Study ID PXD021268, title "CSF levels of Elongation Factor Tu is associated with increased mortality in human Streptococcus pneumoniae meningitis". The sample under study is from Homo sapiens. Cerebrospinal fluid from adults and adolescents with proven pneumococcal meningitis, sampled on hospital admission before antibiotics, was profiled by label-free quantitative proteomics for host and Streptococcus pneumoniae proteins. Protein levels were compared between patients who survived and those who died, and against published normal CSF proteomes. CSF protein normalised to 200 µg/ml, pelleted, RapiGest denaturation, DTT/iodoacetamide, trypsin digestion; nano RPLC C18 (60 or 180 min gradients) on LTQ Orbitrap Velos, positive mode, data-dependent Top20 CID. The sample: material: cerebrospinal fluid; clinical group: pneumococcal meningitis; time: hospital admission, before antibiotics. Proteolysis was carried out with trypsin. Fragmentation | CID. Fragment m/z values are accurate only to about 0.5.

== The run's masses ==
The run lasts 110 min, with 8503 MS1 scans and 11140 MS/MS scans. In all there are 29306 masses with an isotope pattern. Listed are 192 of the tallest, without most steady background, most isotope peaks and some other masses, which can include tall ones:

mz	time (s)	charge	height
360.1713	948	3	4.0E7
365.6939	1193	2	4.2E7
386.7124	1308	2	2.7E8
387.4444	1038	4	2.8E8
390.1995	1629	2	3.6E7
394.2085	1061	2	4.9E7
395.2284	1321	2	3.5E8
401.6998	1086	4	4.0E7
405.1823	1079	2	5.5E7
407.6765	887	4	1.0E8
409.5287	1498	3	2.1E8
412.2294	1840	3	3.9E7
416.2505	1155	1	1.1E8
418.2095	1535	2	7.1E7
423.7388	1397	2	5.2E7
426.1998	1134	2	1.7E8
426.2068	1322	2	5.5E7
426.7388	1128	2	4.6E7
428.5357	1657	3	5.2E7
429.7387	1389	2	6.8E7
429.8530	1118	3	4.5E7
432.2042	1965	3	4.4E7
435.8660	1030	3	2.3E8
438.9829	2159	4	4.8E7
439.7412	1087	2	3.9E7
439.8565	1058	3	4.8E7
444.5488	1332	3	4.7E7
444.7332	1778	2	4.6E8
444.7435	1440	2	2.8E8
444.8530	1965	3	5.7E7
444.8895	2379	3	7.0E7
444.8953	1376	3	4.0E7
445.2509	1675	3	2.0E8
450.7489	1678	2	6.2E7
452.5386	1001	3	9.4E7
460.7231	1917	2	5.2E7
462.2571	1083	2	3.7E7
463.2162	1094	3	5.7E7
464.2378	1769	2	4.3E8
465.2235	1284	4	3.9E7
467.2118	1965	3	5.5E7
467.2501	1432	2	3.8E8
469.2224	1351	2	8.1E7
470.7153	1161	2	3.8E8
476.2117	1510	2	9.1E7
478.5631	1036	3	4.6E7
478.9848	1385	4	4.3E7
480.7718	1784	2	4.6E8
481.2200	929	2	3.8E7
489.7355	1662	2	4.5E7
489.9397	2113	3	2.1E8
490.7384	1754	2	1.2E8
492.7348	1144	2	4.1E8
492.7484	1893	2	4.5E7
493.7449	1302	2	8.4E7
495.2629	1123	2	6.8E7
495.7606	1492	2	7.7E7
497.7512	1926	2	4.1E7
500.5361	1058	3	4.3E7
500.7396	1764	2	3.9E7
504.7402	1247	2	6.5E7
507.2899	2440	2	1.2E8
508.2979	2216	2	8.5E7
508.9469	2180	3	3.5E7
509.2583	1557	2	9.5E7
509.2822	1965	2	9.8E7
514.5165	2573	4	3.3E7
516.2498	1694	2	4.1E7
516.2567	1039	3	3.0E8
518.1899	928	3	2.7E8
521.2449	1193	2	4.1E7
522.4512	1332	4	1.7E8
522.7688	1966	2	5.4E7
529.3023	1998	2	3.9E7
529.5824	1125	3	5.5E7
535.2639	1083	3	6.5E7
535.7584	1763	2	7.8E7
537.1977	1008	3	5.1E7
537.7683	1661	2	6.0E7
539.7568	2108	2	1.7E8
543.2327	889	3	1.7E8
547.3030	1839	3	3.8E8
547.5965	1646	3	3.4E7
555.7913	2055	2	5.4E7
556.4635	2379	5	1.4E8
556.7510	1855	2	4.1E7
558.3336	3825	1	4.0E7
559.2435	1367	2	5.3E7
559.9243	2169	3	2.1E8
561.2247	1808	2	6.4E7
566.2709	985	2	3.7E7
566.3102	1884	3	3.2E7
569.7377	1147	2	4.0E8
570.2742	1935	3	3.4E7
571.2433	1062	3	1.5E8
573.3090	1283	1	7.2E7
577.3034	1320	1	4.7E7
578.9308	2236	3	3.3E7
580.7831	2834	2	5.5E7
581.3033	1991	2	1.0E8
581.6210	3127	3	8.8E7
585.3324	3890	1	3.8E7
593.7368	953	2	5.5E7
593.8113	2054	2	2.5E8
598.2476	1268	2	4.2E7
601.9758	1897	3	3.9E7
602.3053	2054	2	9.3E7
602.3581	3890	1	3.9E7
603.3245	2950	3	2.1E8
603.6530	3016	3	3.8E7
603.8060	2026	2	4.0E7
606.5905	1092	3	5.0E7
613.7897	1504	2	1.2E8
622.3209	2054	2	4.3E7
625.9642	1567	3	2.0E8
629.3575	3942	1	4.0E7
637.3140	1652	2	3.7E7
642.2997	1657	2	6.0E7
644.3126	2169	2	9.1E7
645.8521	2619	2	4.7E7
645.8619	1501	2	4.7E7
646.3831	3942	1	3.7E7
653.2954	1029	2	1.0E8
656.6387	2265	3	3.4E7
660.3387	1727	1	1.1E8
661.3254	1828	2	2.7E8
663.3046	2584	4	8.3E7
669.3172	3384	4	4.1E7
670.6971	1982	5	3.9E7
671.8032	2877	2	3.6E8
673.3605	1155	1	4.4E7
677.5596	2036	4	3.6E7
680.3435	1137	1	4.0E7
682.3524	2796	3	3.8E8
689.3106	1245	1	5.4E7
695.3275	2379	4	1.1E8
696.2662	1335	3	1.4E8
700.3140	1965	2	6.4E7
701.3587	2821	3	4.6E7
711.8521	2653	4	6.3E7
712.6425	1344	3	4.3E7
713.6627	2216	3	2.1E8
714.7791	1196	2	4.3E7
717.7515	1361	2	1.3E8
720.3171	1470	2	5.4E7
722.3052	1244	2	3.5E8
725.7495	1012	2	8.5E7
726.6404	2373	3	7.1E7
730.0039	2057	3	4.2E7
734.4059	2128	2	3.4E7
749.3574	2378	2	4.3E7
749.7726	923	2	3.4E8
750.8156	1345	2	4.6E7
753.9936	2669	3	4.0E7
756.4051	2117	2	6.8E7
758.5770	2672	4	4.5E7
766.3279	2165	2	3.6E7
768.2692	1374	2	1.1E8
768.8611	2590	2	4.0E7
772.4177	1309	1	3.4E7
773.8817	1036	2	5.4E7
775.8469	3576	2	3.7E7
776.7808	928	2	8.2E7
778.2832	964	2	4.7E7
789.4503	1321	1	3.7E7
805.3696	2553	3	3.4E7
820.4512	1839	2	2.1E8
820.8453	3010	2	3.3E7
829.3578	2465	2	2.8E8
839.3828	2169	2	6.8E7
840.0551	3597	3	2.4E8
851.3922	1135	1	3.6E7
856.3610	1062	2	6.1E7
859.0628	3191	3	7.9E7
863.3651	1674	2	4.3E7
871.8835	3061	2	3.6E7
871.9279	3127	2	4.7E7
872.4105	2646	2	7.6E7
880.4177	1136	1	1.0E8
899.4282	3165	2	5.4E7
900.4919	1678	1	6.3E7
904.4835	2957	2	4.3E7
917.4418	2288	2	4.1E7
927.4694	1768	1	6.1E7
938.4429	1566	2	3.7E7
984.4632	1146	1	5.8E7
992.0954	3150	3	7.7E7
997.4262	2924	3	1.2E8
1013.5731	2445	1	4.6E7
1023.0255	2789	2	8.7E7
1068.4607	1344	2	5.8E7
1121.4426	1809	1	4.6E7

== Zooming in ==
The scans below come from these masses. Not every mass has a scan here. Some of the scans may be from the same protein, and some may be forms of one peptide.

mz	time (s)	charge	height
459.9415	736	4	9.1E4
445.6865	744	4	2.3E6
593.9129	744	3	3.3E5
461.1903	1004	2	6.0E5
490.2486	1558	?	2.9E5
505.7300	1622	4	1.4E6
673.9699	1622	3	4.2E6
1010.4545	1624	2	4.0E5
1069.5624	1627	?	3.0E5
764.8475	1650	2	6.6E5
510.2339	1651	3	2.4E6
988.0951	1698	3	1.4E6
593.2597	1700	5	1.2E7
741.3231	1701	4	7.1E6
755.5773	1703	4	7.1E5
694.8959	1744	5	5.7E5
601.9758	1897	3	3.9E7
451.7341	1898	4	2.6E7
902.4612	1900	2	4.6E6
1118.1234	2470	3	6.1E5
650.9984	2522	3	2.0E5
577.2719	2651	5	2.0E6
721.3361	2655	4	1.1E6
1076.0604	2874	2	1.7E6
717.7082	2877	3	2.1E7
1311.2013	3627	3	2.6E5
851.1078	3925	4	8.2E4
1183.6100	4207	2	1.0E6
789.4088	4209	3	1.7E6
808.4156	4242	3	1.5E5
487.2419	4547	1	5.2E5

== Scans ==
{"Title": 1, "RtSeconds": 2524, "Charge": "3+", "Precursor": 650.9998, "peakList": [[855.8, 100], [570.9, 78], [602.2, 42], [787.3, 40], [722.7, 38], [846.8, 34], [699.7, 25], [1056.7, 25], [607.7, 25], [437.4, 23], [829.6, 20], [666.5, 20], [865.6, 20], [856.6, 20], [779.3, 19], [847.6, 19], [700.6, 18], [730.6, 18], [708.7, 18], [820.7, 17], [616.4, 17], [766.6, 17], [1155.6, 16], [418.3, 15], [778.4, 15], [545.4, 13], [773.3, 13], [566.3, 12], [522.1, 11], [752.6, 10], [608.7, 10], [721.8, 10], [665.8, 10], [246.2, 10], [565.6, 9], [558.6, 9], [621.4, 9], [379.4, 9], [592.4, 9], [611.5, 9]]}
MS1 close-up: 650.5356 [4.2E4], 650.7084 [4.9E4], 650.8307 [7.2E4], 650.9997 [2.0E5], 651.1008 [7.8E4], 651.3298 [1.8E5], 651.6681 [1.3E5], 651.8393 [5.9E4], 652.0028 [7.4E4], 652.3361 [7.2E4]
Peptide call: LQHLENELTHDIITKF
Probability correct: 99%
Other candidates: none found
From: Alpha-1-antitrypsin (SERPINA1, P01009)
Annotated peaks:
m/z 437.4: y7++
m/z 730.6: y12++
m/z 787.3: y13++
m/z 855.8: y14++
m/z 570.9: y14+++
m/z 722.7: b12++
m/z 779.3: b13++
m/z 829.6: b14++
m/z 621.4: y5 or b5
m/z 665.8: b11++ or y11++

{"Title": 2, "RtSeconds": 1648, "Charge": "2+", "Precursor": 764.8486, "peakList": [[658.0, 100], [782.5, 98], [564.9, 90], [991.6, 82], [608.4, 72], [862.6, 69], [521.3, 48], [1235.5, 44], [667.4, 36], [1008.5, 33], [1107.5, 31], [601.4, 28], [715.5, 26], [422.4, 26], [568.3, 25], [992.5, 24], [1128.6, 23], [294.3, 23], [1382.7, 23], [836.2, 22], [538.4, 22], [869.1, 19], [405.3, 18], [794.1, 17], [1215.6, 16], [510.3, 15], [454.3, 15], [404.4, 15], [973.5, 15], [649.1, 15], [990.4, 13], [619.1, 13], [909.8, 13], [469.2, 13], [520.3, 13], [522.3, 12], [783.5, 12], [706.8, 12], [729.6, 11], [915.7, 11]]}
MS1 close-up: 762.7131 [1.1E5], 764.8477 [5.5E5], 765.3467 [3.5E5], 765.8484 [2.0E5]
Peptide call: VDVSHEDPEVQFK
Probability correct: 99%
Other candidates: none found
From: Immunoglobulin heavy constant gamma 3 (IGHG3, P01860)
Annotated peaks:
m/z 294.3: y2
m/z 422.4: y3
m/z 521.3: y4
m/z 862.6: y7
m/z 991.6: y8
m/z 1128.6: y9
m/z 564.9: y9++
m/z 1215.6: y10
m/z 608.4: y10++
m/z 658.0: y11++
m/z 715.5: y12++
m/z 538.4: b5
m/z 667.4: b6
m/z 782.5: b7
m/z 1008.5: b9
m/z 1107.5: b10
m/z 1235.5: b11
m/z 1382.7: b12
m/z 404.4: y3-H2O
m/z 405.3: y3-NH3
m/z 973.5: y8-H2O
m/z 649.1: y11-H2O++
m/z 520.3: b5-H2O
m/z 510.3: a5
m/z 522.3: y4 isotope
m/z 783.5: b7 isotope
m/z 992.5: y8 isotope

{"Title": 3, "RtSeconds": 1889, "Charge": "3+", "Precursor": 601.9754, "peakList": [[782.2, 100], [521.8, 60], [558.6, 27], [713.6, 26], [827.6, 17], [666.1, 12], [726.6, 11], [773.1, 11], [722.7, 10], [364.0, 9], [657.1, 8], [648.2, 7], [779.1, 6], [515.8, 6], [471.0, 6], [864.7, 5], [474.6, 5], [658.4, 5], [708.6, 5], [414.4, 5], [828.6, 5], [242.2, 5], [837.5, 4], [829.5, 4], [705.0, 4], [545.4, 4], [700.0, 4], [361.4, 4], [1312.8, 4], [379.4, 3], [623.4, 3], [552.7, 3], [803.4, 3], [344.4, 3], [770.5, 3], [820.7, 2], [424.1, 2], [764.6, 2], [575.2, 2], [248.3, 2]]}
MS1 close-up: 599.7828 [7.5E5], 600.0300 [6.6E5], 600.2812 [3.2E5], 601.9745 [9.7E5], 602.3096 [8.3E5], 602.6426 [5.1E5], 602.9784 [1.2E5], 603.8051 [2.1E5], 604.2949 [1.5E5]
Compared with scan 1, this peptide measures about 147.07 Da lighter. The peaks in common include that scan's b12++ and b13++. Shifted by that mass, divided by the ion's charge: scan 1's y7++ to 364.0 (y6++ here), y14++ to 782.2 (y13++ here), y14+++ to 521.8 (y13+++ here).
Peptide call: LQHLENELTHDIITK
Probability correct: 99%
Other candidates: none found
From: Alpha-1-antitrypsin (SERPINA1, P01009)
Annotated peaks:
m/z 248.3: y2
m/z 474.6: y4
m/z 726.6: y6
m/z 364.0: y6++
m/z 827.6: y7
m/z 414.4: y7++
m/z 471.0: y8++
m/z 782.2: y13++
m/z 521.8: y13+++
m/z 242.2: b2
m/z 379.4: b3
m/z 864.7: b7
m/z 666.1: b11++
m/z 722.7: b12++
m/z 779.1: b13++
m/z 344.4: y3-NH3
m/z 708.6: y6-H2O
m/z 648.2: y11-H2O++
m/z 773.1: y13-H2O++
m/z 558.6: y14-H2O+++
m/z 820.7: b14-H2O++
m/z 657.1: y11++ or b11-H2O++
m/z 713.6: y12++ or b12-H2O++
m/z 828.6: y7 isotope

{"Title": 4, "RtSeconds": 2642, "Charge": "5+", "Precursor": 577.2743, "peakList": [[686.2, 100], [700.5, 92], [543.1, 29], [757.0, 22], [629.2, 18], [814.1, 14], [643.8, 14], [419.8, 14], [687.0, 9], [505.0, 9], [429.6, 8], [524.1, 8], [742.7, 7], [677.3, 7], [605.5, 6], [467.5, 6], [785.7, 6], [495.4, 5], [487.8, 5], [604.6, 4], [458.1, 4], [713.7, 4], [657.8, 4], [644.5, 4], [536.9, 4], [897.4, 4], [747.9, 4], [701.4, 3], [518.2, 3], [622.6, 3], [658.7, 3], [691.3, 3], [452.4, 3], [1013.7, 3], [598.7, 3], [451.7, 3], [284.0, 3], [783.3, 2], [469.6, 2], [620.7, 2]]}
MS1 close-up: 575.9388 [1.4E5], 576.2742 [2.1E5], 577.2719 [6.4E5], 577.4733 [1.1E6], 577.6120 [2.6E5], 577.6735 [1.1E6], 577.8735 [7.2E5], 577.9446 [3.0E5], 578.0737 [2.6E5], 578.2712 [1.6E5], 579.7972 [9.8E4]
Peptide call: THTC[Carbamidomethyl]PPC[Carbamidomethyl]PAPELLGGPSVFLFPPKPK plus a potassium ion in place of a proton (+37.956 Da), site not determined
Probability correct: 90%
Other candidates: none found
From: Immunoglobulin gamma-1 heavy chain (P0DOX5) (or a close relative)
Annotated peaks:
m/z 536.9: y9++
m/z 629.2: y11++
m/z 686.2: y13++
m/z 643.8: b11++
m/z 700.5: b12++
m/z 757.0: b13++
m/z 814.1: b15++

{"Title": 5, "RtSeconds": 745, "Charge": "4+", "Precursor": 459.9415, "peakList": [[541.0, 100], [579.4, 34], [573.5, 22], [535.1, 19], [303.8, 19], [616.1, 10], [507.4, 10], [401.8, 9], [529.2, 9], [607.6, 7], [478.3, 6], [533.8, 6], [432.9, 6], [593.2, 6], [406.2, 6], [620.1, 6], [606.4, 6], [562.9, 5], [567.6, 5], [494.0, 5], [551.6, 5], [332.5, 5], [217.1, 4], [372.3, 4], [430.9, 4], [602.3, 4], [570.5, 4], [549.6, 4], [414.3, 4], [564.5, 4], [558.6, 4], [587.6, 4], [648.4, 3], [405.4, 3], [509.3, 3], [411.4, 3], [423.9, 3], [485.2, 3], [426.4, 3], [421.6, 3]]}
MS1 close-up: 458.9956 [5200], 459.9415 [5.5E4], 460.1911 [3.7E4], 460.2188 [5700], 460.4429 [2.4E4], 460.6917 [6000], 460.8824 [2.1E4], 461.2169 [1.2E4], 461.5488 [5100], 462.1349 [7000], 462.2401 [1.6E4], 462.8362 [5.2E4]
Peptide call: not identified

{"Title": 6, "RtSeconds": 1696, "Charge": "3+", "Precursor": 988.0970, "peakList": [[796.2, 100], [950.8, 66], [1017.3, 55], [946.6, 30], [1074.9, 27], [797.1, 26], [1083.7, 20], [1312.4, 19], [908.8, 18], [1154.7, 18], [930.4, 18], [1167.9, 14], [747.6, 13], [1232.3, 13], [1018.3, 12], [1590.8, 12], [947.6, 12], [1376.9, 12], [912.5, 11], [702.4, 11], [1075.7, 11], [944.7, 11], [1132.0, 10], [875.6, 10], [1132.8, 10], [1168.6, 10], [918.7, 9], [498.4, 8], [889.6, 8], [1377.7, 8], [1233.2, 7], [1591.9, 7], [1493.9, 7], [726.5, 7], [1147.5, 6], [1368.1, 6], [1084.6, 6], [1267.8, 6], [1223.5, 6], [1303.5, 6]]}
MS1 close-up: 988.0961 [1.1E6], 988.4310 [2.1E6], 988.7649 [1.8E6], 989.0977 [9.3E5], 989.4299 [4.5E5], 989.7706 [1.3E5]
Peptide call: LPEC[Carbamidomethyl]EADDGC[Carbamidomethyl]PKPPEIAHGYVEHSVR
Probability correct: 99%
Other candidates: none found
From: Haptoglobin (HP, P00738)
Annotated peaks:
m/z 498.4: y4
m/z 726.5: y6
m/z 889.6: y7
m/z 946.6: y8
m/z 1083.7: y9
m/z 1154.7: y10
m/z 1267.8: y11
m/z 1493.9: y13
m/z 747.6: y13++
m/z 1590.8: y14
m/z 796.2: y14++
m/z 908.8: y16++
m/z 1017.3: y18++
m/z 1074.9: y19++
m/z 1132.0: y20++
m/z 1167.9: y21++
m/z 1232.3: y22++
m/z 1312.4: y23++
m/z 1376.9: y24++
m/z 950.8: y25+++
m/z 930.4: b8
m/z 1147.5: b10
m/z 912.5: b8-H2O or y24-H2O+++
m/z 947.6: y8 isotope
m/z 1084.6: y9 isotope
m/z 1591.9: y14 isotope

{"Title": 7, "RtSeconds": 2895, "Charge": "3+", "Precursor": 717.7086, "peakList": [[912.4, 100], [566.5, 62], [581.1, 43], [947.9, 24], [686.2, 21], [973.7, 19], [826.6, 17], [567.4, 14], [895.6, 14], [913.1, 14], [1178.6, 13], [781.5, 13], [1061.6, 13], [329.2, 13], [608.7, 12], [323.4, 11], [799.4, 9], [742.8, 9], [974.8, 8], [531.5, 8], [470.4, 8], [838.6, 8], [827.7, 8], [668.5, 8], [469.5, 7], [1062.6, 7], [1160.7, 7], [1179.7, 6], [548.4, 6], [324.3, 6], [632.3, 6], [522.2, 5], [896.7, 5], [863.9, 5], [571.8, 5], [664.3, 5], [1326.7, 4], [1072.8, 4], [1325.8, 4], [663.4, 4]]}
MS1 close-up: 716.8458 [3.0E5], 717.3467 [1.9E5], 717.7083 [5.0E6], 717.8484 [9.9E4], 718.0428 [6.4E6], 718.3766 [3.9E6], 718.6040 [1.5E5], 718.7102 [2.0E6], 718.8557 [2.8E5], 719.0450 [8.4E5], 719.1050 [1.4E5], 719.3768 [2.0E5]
Peptide call: C[Carbamidomethyl]PAPELLGGPSVFLFPPKPK
Probability correct: 99%
Other candidates: none found
From: Immunoglobulin gamma-1 heavy chain (P0DOX5) (or a close relative)
Annotated peaks:
m/z 469.5: y4
m/z 566.5: y5
m/z 826.6: y7
m/z 973.7: y8
m/z 1072.8: y9
m/z 686.2: y13++
m/z 742.8: y14++
m/z 799.4: y15++
m/z 863.9: y16++
m/z 912.4: y17++
m/z 608.7: y17+++
m/z 947.9: y18++
m/z 632.3: y18+++
m/z 329.2: b3
m/z 668.5: b6
m/z 781.5: b7
m/z 838.6: b8
m/z 895.6: b9
m/z 1178.6: b12
m/z 1325.8: b13
m/z 663.4: b13++
m/z 548.4: y5-H2O
m/z 1061.6: b11-H2O
m/z 531.5: b11-H2O++
m/z 1160.7: b12-H2O
m/z 567.4: y5 isotope
m/z 827.7: y7 isotope
m/z 896.7: b9 isotope
m/z 974.8: y8 isotope
m/z 1062.6: b11-H2O isotope
m/z 1179.7: b12 isotope
m/z 1326.7: b13 isotope

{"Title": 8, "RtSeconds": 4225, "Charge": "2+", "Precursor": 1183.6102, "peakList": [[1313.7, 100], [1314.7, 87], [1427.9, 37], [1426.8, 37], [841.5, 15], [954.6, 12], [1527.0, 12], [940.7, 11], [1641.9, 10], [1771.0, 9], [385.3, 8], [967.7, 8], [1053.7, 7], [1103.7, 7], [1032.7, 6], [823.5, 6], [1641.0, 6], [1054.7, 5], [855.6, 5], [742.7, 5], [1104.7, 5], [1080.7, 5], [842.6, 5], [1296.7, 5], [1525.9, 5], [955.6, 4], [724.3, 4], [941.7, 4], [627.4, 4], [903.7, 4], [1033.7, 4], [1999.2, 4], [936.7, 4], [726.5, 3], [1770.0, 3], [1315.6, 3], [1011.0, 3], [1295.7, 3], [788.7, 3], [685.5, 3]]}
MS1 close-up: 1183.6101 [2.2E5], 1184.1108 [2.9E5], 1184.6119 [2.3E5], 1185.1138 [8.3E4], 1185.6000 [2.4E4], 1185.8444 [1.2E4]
Peptide call: VPTADLEDVLPLAEDITNILSK
Probability correct: 90%
Other candidates: none found
From: Vitamin D-binding protein (GC, P02774)
Annotated peaks:
m/z 788.7: y7
m/z 903.7: y8
m/z 1032.7: y9
m/z 1103.7: y10
m/z 1313.7: y12
m/z 1426.8: y13
m/z 1525.9: y14
m/z 1641.0: y15
m/z 1770.0: y16
m/z 726.5: b7
m/z 841.5: b8
m/z 940.7: b9
m/z 1053.7: b10
m/z 1295.7: y12-H2O
m/z 1296.7: y12-NH3
m/z 823.5: b8-H2O
m/z 842.6: b8 isotope
m/z 941.7: b9 isotope
m/z 1033.7: y9 isotope
m/z 1054.7: b10 isotope
m/z 1104.7: y10 isotope
m/z 1314.7: y12 isotope
m/z 1427.9: y13 isotope

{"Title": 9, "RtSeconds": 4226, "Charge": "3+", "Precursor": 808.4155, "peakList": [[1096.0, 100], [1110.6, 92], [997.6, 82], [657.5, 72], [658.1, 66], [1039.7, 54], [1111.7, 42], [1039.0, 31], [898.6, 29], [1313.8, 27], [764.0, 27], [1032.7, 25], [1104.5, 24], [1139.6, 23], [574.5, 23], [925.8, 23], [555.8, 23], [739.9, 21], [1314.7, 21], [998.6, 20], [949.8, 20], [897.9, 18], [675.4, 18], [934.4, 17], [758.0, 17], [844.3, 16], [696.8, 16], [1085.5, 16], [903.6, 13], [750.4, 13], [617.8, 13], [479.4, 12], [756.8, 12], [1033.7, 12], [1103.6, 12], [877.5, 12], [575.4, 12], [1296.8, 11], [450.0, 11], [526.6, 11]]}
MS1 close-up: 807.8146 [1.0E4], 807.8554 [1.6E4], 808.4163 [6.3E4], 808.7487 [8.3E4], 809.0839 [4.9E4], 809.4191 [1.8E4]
Peptide call: [Carbamidomethyl]-VPTADLEDVLPLAEDITNILSK
Probability correct: 20%
Other candidates: VPTADLE[Carbamidomethyl]DVLPLAEDITNILSK 5%; VPTAD[Carbamidomethyl]LEDVLPLAEDITNILSK 5%; something else 70%
The site of the modification is ambiguous.
From: Vitamin D-binding protein (GC, P02774), if the peptide is right
Annotated peaks (best match):
m/z 574.5: y5
m/z 675.4: y6
m/z 903.6: y8
m/z 1032.7: y9
m/z 1103.6: y10
m/z 1313.8: y12
m/z 657.5: y12++
m/z 997.6: b9
m/z 1110.6: b10
m/z 696.8: b13++
m/z 925.8: b17++
m/z 1039.0: b19++
m/z 1096.0: b20++
m/z 1139.6: b21++
m/z 1296.8: y12-NH3
m/z 1085.5: y20++ or y10-H2O
m/z 575.4: y5 isotope
m/z 998.6: b9 isotope
m/z 1033.7: y9 isotope
m/z 1111.7: b10 isotope
m/z 1314.7: y12 isotope

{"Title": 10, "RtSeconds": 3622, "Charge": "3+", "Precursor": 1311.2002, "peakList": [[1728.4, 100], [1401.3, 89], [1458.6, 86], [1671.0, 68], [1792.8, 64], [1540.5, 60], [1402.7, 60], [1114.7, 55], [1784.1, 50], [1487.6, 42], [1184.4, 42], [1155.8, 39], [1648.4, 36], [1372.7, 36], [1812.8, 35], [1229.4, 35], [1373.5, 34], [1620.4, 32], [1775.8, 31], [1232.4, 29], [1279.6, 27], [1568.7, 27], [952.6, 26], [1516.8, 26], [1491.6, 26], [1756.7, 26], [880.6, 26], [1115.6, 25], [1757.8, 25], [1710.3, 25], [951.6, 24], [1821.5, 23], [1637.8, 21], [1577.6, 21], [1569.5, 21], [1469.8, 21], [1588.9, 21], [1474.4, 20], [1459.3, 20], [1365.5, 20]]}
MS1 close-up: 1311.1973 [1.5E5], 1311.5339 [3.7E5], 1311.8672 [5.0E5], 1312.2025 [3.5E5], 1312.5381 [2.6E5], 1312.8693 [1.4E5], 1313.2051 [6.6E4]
Peptide call: [Carbamidomethyl]-YQEDTC[Carbamidomethyl]YGDAGSAFAVHDLEEDTWYATGILSFDK
Probability correct: 25%
Other candidates: something else 75%
From: Haptoglobin (HP, P00738), if the peptide is right
Annotated peaks:
m/z 880.6: y8
m/z 951.6: y9
m/z 1114.7: y10
m/z 1516.8: y13
m/z 1155.8: y20++
m/z 1229.4: y21++
m/z 1792.8: b16
m/z 1756.7: y15-H2O
m/z 1458.6: y27++ or b13-NH3
m/z 1115.6: y10 isotope
m/z 1757.8: y15-H2O isotope

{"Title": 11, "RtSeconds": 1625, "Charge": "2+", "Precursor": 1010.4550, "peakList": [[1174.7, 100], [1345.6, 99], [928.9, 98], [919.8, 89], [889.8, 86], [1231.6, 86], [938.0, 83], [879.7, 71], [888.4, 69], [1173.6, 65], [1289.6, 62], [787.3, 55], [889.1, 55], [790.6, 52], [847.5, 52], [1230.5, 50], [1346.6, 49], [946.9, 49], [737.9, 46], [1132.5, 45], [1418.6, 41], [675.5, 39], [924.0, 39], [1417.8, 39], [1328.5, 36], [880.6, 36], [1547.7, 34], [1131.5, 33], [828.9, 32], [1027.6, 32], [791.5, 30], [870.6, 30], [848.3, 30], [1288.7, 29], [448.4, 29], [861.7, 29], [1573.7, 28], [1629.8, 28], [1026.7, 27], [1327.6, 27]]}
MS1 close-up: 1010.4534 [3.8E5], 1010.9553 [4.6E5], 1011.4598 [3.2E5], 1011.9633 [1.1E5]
Peptide call: KDTEEEDFHVDQVTTVK
Probability correct: 99%
Other candidates: none found
From: Alpha-1-antitrypsin (SERPINA1, P01009)
Annotated peaks:
m/z 448.4: y4
m/z 675.5: y6
m/z 790.6: y7
m/z 889.8: y8
m/z 1026.7: y9
m/z 1173.6: y10
m/z 1288.7: y11
m/z 1417.8: y12
m/z 946.9: y16++
m/z 847.5: b7
m/z 1131.5: b9
m/z 1230.5: b10
m/z 1345.6: b11
m/z 1327.6: b11-H2O
m/z 791.5: y7 isotope
m/z 848.3: b7 isotope
m/z 1346.6: b11 isotope
m/z 1418.6: y12 isotope

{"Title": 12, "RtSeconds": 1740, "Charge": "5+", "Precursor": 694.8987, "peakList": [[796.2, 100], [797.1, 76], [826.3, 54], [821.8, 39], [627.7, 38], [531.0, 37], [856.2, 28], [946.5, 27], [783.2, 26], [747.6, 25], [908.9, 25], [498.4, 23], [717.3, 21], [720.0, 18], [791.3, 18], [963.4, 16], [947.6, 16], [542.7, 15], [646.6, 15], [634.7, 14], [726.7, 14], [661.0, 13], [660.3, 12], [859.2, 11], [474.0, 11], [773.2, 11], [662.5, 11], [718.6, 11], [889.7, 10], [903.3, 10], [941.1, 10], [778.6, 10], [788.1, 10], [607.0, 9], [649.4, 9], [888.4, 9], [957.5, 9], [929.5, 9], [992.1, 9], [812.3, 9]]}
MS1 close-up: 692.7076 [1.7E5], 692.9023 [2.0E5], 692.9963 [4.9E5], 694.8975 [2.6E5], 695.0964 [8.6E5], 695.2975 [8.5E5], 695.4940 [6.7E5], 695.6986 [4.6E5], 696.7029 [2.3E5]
Against scan 6, the neutral mass is about 508.19 Da heavier. Shared peaks include scan 6's y4, y6, y7, y8, y14++ and y16++.
Peptide call: AVGDKLPEC[Carbamidomethyl]EADDGC[Carbamidomethyl]PKPPEIAHGYVEHSVR plus a calcium ion in place of two protons (+37.947 Da), site not determined
Probability correct: 90%
Other candidates: none found
From: Haptoglobin (HP, P00738)
Annotated peaks:
m/z 498.4: y4
m/z 726.7: y6
m/z 889.7: y7
m/z 946.5: y8
m/z 542.7: y9++
m/z 634.7: y11++
m/z 796.2: y14++
m/z 908.9: y16++
m/z 662.5: b12++
m/z 720.0: b13++
m/z 941.1: b17++
m/z 627.7: y5 or b17+++
m/z 947.6: y8 isotope

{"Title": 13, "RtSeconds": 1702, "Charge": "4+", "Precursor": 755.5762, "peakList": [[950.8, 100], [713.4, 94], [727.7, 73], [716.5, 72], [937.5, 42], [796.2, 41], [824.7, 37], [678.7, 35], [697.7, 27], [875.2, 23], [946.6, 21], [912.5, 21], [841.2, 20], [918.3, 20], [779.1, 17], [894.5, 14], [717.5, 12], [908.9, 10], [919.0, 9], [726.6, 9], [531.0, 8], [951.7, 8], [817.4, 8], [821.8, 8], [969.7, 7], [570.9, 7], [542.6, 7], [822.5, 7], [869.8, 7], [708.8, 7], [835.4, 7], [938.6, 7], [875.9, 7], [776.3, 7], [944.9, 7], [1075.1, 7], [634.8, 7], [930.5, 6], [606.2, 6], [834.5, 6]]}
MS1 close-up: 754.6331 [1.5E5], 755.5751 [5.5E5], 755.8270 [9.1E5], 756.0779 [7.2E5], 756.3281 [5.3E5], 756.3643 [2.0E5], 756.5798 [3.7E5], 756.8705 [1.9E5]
Peptide call: LPEC[Carbamidomethyl]EADDGC[Carbamidomethyl]PKPPEIAH[Carbamidomethyl]GYVEHSVR
Probability correct: 40%
Other candidates: LPEC[Carbamidomethyl]EADDGC[Carbamidomethyl]PKPPEIAHGYVEH[Carbamidomethyl]SVR 10%; LPEC[Carbamidomethyl]EADDGC[Carbamidomethyl]PKPPE[Carbamidomethyl]IAHGYVEHSVR 5%; something else 45%
The site of the modification is ambiguous.
From: Haptoglobin (HP, P00738), if the peptide is right
Annotated peaks (best match):
m/z 946.6: y8
m/z 570.9: y9++
m/z 727.7: y12++
m/z 824.7: y14++
m/z 678.7: y17+++
m/z 697.7: y18+++
m/z 894.5: y23+++
m/z 930.5: b8
m/z 726.6: y6 or b13-H2O++

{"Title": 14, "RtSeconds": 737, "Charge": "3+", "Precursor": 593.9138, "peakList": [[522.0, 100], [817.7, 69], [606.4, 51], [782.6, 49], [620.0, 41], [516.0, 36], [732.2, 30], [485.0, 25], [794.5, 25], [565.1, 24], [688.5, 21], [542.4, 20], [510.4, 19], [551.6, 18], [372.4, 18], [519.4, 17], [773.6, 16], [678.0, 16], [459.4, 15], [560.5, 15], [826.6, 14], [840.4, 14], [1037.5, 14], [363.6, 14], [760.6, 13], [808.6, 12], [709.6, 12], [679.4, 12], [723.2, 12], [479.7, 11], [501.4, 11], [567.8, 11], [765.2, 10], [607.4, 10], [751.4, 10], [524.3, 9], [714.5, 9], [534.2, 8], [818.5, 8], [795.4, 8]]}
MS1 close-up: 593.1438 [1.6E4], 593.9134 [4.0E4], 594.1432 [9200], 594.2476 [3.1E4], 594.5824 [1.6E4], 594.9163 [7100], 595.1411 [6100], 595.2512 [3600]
Peptide call: TDTSHHDQDHPTFNK
Probability correct: 99%
Other candidates: none found
From: Alpha-1-antitrypsin (SERPINA1, P01009)
Annotated peaks:
m/z 606.4: y5
m/z 372.4: y6++
m/z 551.6: y9++
m/z 620.0: y10++
m/z 688.5: y11++
m/z 732.2: y12++
m/z 782.6: y13++
m/z 522.0: y13+++
m/z 840.4: y14++
m/z 560.5: y14+++
m/z 542.4: b5
m/z 679.4: b6
m/z 794.5: b7
m/z 1037.5: b9
m/z 519.4: b9++
m/z 760.6: b13++
m/z 817.7: b14++
m/z 524.3: b5-H2O
m/z 510.4: b9-H2O++
m/z 678.0: b12-H2O++
m/z 808.6: b14-H2O++
m/z 607.4: y5 isotope
m/z 795.4: b7 isotope

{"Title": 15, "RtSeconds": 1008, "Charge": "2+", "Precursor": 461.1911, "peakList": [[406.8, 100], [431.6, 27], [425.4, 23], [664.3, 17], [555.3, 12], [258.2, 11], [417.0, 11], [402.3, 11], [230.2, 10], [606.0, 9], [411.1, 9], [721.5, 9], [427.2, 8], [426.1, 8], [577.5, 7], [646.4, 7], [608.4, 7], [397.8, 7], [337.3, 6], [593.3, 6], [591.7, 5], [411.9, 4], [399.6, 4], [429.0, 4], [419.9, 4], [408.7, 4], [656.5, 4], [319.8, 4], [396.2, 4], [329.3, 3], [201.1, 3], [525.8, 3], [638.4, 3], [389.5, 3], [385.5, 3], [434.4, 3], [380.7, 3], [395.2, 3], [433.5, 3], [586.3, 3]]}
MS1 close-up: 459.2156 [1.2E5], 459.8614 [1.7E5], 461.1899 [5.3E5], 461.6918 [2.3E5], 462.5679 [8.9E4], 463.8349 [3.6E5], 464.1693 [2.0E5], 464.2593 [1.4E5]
Peptide call: [Carbamidomethyl]-TVAPTEC[Carbamidomethyl]S
Probability correct: 65%
Other candidates: something else 35%
From: Immunoglobulin lambda-1 light chain (P0DOX8) (or a close relative), if the peptide is right
Annotated peaks:
m/z 395.2: y3
m/z 593.3: y5
m/z 664.3: y6
m/z 258.2: b2
m/z 329.3: b3
m/z 656.5: b6
m/z 646.4: y6-H2O
m/z 638.4: b6-H2O
m/z 230.2: a2

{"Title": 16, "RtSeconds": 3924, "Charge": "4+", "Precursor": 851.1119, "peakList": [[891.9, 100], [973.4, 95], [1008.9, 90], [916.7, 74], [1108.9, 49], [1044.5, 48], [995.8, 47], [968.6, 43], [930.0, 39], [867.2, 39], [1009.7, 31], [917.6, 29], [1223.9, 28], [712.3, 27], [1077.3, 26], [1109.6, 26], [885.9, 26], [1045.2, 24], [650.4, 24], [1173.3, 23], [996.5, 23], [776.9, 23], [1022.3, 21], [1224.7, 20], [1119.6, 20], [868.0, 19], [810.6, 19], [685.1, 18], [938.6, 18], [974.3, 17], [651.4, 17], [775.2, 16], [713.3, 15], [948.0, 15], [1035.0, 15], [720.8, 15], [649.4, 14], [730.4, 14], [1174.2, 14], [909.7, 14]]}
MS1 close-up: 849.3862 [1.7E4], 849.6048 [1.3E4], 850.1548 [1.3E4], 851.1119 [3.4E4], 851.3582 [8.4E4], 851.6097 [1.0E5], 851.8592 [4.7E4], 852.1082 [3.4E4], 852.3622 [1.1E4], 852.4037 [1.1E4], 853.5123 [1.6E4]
Peptide call: QPNC[Carbamidomethyl]DDPETEEAALVAIDYINQNLPWGYK plus a potassium ion in place of a proton (+37.956 Da), site not determined
Probability correct: 40%
Other candidates: something else 60%
From: Alpha-2-HS-glycoprotein (AHSG, P02765), if the peptide is right
Annotated peaks:
m/z 650.4: y5
m/z 1119.6: y9
m/z 867.2: y14++
m/z 916.7: y15++
m/z 973.4: y16++
m/z 1008.9: y17++
m/z 1044.5: y18++
m/z 1108.9: y19++
m/z 1173.3: y20++
m/z 1223.9: y21++
m/z 730.4: b6
m/z 776.9: b14-H2O++

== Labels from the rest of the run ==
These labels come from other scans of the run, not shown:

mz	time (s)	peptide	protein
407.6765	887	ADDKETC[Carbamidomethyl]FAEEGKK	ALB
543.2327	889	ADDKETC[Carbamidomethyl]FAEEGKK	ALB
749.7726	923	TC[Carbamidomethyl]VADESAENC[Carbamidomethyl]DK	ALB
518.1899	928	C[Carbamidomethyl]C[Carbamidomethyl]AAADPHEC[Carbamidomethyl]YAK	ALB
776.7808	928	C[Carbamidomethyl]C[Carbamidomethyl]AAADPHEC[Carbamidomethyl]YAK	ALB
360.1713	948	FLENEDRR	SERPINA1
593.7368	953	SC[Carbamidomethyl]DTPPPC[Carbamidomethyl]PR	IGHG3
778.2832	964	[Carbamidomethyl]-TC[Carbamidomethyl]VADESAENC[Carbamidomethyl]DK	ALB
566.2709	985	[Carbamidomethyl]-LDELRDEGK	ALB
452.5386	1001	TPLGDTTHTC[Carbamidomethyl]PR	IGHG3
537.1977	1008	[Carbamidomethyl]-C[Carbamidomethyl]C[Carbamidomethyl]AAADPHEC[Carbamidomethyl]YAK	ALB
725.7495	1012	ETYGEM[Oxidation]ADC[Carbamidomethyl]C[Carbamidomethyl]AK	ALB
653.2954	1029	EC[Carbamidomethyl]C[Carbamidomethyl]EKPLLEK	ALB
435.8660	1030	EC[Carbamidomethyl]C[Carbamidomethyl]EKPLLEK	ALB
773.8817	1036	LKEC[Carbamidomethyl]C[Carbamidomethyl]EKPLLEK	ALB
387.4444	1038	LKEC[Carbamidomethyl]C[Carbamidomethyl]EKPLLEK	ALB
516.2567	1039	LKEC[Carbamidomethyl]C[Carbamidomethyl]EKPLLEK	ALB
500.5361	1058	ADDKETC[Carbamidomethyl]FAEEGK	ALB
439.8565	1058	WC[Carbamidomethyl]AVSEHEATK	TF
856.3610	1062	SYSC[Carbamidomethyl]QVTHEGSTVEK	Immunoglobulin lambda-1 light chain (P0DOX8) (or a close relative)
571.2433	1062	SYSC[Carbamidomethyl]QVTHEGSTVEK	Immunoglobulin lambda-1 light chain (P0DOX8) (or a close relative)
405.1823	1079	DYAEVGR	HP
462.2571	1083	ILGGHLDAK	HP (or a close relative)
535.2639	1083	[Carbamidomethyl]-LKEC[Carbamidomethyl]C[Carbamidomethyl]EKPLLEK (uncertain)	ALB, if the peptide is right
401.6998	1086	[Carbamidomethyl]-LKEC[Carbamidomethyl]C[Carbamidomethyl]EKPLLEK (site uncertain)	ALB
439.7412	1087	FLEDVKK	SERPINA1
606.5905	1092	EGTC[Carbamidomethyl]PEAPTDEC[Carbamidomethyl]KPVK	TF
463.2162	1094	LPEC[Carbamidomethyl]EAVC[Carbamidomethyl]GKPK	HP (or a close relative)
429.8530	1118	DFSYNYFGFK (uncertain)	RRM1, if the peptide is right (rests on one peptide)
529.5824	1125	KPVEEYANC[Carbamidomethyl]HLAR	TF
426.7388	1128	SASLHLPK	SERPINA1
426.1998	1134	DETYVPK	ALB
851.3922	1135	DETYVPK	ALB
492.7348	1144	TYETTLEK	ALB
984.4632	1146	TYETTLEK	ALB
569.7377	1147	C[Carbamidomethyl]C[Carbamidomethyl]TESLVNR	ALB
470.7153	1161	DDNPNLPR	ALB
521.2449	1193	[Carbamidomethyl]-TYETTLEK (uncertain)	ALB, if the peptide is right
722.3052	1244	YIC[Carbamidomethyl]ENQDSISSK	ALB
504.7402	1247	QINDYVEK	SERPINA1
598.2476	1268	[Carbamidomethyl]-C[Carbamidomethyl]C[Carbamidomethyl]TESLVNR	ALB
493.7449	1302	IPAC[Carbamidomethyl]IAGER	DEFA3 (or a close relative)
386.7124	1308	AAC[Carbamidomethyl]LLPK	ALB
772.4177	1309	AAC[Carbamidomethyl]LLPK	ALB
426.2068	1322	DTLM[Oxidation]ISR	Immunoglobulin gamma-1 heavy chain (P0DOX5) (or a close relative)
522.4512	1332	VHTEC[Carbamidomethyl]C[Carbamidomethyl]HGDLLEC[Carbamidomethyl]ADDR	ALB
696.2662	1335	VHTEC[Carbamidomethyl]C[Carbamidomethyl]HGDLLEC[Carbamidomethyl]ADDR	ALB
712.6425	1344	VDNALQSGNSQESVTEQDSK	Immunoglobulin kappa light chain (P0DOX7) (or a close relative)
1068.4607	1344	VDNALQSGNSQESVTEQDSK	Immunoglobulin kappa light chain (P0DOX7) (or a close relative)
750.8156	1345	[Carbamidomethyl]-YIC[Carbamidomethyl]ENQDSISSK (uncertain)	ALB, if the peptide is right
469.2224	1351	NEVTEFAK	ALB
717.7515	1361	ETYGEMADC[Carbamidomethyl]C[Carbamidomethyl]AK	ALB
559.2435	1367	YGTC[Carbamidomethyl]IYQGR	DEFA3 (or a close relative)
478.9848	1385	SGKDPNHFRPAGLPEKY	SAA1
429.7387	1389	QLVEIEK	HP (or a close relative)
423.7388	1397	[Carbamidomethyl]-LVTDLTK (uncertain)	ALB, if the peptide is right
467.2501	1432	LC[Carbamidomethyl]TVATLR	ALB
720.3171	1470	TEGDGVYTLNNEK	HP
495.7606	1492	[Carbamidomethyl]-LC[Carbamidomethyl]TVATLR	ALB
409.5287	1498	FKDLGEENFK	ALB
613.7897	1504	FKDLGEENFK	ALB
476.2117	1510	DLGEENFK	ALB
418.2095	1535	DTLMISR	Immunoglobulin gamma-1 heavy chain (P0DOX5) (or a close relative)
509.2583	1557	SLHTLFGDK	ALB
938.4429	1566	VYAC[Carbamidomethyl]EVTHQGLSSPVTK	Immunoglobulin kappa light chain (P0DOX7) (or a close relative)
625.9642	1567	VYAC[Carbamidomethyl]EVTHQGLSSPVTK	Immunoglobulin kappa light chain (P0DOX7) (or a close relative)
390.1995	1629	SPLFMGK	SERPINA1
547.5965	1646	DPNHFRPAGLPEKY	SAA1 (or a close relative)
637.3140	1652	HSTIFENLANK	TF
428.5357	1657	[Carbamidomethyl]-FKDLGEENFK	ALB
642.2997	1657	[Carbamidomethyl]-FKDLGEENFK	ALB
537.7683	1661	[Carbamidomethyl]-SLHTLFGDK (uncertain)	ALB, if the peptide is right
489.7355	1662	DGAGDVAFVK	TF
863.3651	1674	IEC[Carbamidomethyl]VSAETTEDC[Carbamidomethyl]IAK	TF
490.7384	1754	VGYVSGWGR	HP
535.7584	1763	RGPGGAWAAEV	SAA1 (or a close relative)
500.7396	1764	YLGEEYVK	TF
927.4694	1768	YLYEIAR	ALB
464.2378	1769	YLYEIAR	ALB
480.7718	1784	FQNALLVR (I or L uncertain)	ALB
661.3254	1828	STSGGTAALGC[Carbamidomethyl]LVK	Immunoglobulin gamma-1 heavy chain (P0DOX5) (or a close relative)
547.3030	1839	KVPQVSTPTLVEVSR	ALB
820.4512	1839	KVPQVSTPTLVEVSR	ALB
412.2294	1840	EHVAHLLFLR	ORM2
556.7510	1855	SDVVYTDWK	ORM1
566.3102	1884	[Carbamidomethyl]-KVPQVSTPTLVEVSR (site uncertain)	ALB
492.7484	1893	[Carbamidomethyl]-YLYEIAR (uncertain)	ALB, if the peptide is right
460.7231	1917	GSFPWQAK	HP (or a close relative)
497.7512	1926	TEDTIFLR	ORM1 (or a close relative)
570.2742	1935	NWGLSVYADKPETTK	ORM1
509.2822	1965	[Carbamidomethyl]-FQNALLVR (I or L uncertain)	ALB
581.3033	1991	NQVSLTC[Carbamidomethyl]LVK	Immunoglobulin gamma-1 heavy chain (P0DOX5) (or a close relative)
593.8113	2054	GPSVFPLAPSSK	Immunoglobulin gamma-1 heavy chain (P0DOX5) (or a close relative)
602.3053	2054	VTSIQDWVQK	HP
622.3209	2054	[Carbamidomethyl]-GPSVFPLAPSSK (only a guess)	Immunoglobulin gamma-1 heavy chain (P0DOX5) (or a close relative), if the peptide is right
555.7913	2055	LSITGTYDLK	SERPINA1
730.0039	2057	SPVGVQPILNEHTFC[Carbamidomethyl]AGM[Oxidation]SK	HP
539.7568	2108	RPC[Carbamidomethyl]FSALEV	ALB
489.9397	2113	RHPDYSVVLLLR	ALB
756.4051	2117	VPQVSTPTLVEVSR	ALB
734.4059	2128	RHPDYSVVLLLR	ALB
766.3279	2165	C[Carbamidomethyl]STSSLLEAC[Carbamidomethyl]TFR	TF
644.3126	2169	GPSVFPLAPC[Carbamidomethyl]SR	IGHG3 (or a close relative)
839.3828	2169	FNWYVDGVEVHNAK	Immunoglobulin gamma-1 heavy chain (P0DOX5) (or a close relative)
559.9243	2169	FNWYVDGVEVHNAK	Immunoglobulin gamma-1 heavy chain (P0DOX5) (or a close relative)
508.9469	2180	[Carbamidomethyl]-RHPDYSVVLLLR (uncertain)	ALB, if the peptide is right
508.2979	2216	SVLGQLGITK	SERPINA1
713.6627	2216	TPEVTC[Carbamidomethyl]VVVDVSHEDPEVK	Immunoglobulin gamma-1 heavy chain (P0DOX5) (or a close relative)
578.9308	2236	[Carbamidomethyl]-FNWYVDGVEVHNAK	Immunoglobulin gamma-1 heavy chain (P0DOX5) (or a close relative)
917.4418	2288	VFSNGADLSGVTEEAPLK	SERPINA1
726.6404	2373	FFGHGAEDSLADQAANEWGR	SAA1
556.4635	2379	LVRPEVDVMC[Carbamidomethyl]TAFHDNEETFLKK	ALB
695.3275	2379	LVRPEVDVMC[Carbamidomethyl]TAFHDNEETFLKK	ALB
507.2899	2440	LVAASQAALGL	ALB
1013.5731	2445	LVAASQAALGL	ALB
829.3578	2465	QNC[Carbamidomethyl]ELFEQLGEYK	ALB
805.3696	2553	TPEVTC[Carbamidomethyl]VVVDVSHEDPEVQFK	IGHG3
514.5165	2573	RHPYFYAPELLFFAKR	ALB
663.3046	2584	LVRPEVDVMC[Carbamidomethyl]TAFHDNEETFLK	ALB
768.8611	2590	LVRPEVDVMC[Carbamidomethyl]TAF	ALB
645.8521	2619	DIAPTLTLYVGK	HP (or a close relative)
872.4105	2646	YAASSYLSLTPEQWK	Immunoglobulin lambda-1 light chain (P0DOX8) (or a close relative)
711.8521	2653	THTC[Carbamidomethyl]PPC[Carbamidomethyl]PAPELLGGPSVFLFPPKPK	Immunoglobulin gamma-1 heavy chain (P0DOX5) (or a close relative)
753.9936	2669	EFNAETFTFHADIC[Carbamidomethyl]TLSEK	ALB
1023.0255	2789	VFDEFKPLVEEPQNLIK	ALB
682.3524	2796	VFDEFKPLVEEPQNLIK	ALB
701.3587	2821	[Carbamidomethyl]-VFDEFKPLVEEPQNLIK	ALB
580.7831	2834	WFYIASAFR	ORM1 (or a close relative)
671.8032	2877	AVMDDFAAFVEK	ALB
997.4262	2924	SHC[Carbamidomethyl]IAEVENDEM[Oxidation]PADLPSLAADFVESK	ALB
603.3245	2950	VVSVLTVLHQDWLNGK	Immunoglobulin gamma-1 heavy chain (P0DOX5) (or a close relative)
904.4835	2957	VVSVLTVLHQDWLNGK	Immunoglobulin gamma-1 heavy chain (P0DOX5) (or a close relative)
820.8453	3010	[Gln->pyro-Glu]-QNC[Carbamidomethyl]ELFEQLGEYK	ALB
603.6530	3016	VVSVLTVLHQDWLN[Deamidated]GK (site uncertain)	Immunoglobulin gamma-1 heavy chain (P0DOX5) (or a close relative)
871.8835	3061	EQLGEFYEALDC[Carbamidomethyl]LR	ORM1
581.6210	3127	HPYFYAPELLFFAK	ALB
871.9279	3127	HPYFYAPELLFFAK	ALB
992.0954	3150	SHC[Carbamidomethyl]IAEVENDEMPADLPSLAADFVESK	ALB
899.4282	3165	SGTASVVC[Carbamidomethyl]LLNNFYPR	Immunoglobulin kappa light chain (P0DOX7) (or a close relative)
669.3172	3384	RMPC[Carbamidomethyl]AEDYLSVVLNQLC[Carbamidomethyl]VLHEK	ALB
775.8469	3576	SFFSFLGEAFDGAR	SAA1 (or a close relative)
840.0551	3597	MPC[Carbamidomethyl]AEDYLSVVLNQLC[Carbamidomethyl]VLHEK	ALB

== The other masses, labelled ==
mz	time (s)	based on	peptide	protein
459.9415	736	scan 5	unlabelled	-
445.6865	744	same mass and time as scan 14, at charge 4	TDTSHHDQDHPTFNK	SERPINA1
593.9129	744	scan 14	TDTSHHDQDHPTFNK	SERPINA1
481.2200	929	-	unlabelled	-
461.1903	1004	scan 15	[Carbamidomethyl]-TVAPTEC[Carbamidomethyl]S (uncertain)	Immunoglobulin lambda-1 light chain (P0DOX8) (or a close relative), if the peptide is right
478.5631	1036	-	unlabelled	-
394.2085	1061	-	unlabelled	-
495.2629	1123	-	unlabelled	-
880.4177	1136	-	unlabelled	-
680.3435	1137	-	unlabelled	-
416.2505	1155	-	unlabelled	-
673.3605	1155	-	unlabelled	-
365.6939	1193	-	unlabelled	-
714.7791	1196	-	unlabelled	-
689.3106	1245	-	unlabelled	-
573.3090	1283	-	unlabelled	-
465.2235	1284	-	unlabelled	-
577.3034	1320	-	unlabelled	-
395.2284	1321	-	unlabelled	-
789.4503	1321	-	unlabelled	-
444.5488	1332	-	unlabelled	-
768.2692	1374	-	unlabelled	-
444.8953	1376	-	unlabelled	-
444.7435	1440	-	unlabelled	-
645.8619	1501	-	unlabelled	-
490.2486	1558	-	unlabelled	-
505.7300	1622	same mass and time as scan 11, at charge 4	KDTEEEDFHVDQVTTVK	SERPINA1
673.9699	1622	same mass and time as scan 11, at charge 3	KDTEEEDFHVDQVTTVK	SERPINA1
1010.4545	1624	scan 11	KDTEEEDFHVDQVTTVK	SERPINA1
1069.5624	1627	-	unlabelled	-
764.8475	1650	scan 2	VDVSHEDPEVQFK	IGHG3
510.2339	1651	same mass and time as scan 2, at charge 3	VDVSHEDPEVQFK	IGHG3
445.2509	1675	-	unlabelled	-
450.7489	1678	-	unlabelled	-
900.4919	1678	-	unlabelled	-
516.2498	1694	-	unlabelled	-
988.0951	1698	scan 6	LPEC[Carbamidomethyl]EADDGC[Carbamidomethyl]PKPPEIAHGYVEHSVR	HP
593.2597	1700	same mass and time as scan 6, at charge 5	LPEC[Carbamidomethyl]EADDGC[Carbamidomethyl]PKPPEIAHGYVEHSVR	HP
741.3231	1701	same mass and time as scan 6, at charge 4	LPEC[Carbamidomethyl]EADDGC[Carbamidomethyl]PKPPEIAHGYVEHSVR	HP
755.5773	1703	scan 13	LPEC[Carbamidomethyl]EADDGC[Carbamidomethyl]PKPPEIAH[Carbamidomethyl]GYVEHSVR (only a guess)	HP, if the peptide is right
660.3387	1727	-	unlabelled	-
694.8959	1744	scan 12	AVGDKLPEC[Carbamidomethyl]EADDGC[Carbamidomethyl]PKPPEIAHGYVEHSVR with a calcium ion in place of two protons (+37.947 Da); the site is not settled	HP
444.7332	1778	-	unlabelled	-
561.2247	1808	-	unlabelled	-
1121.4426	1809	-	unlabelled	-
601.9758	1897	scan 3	LQHLENELTHDIITK	SERPINA1
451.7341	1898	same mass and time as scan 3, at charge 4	LQHLENELTHDIITK	SERPINA1
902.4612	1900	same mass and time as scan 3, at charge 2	LQHLENELTHDIITK	SERPINA1
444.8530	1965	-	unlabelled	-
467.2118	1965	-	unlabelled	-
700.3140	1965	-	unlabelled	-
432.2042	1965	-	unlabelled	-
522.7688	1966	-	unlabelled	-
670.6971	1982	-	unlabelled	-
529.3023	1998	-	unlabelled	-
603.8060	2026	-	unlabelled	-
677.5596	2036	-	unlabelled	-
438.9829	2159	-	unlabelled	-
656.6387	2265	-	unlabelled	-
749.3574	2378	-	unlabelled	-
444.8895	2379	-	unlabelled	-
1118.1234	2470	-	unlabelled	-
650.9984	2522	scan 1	LQHLENELTHDIITKF	SERPINA1
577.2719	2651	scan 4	THTC[Carbamidomethyl]PPC[Carbamidomethyl]PAPELLGGPSVFLFPPKPK and a potassium ion in place of a proton (+37.956 Da), position not fixed by the fragments	Immunoglobulin gamma-1 heavy chain (P0DOX5) (or a close relative)
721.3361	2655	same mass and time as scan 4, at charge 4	THTC[Carbamidomethyl]PPC[Carbamidomethyl]PAPELLGGPSVFLFPPKPK and a potassium ion in place of a proton (+37.956 Da), position not fixed by the fragments	Immunoglobulin gamma-1 heavy chain (P0DOX5) (or a close relative)
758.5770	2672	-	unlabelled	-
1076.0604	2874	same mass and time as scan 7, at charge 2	C[Carbamidomethyl]PAPELLGGPSVFLFPPKPK	Immunoglobulin gamma-1 heavy chain (P0DOX5) (or a close relative)
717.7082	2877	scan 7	C[Carbamidomethyl]PAPELLGGPSVFLFPPKPK	Immunoglobulin gamma-1 heavy chain (P0DOX5) (or a close relative)
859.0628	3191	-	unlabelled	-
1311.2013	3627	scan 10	[Carbamidomethyl]-YQEDTC[Carbamidomethyl]YGDAGSAFAVHDLEEDTWYATGILSFDK (only a guess)	HP, if the peptide is right
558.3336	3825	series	likely a PEG-type polymer or detergent, in a series 44.026 Da apart in neutral mass	-
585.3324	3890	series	likely a PEG-type polymer or detergent, in a series 44.026 Da apart in neutral mass	-
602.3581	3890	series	likely a PEG-type polymer or detergent, in a series 44.026 Da apart in neutral mass	-
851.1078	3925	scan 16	QPNC[Carbamidomethyl]DDPETEEAALVAIDYINQNLPWGYK plus a potassium ion in place of a proton (+37.956 Da), site not determined (only a guess)	AHSG, if the peptide is right
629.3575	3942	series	likely a PEG-type polymer or detergent, in a series 44.026 Da apart in neutral mass	-
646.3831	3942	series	likely a PEG-type polymer or detergent, in a series 44.026 Da apart in neutral mass	-
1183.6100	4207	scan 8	VPTADLEDVLPLAEDITNILSK	GC
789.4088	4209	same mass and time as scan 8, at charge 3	VPTADLEDVLPLAEDITNILSK	GC
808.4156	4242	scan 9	[Carbamidomethyl]-VPTADLEDVLPLAEDITNILSK (only a guess)	GC, if the peptide is right
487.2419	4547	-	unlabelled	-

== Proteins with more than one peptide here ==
- Scans 1, 3, 11 and 14: 4 peptides of Alpha-1-antitrypsin (SERPINA1, P01009). These scans cover residues 35-49, 225-241 and 284-299 of its 418 residues.
- Scans 4 and 7: 2 peptides of Immunoglobulin gamma-1 heavy chain (P0DOX5). These scans cover residues 225-250 of its 449 residues. Each could also come from a close relative.
- Scans 6 and 12: 2 peptides of Haptoglobin (HP, P00738). These scans cover residues 78-108 of its 406 residues. Scans 10 and 13 may belong here too.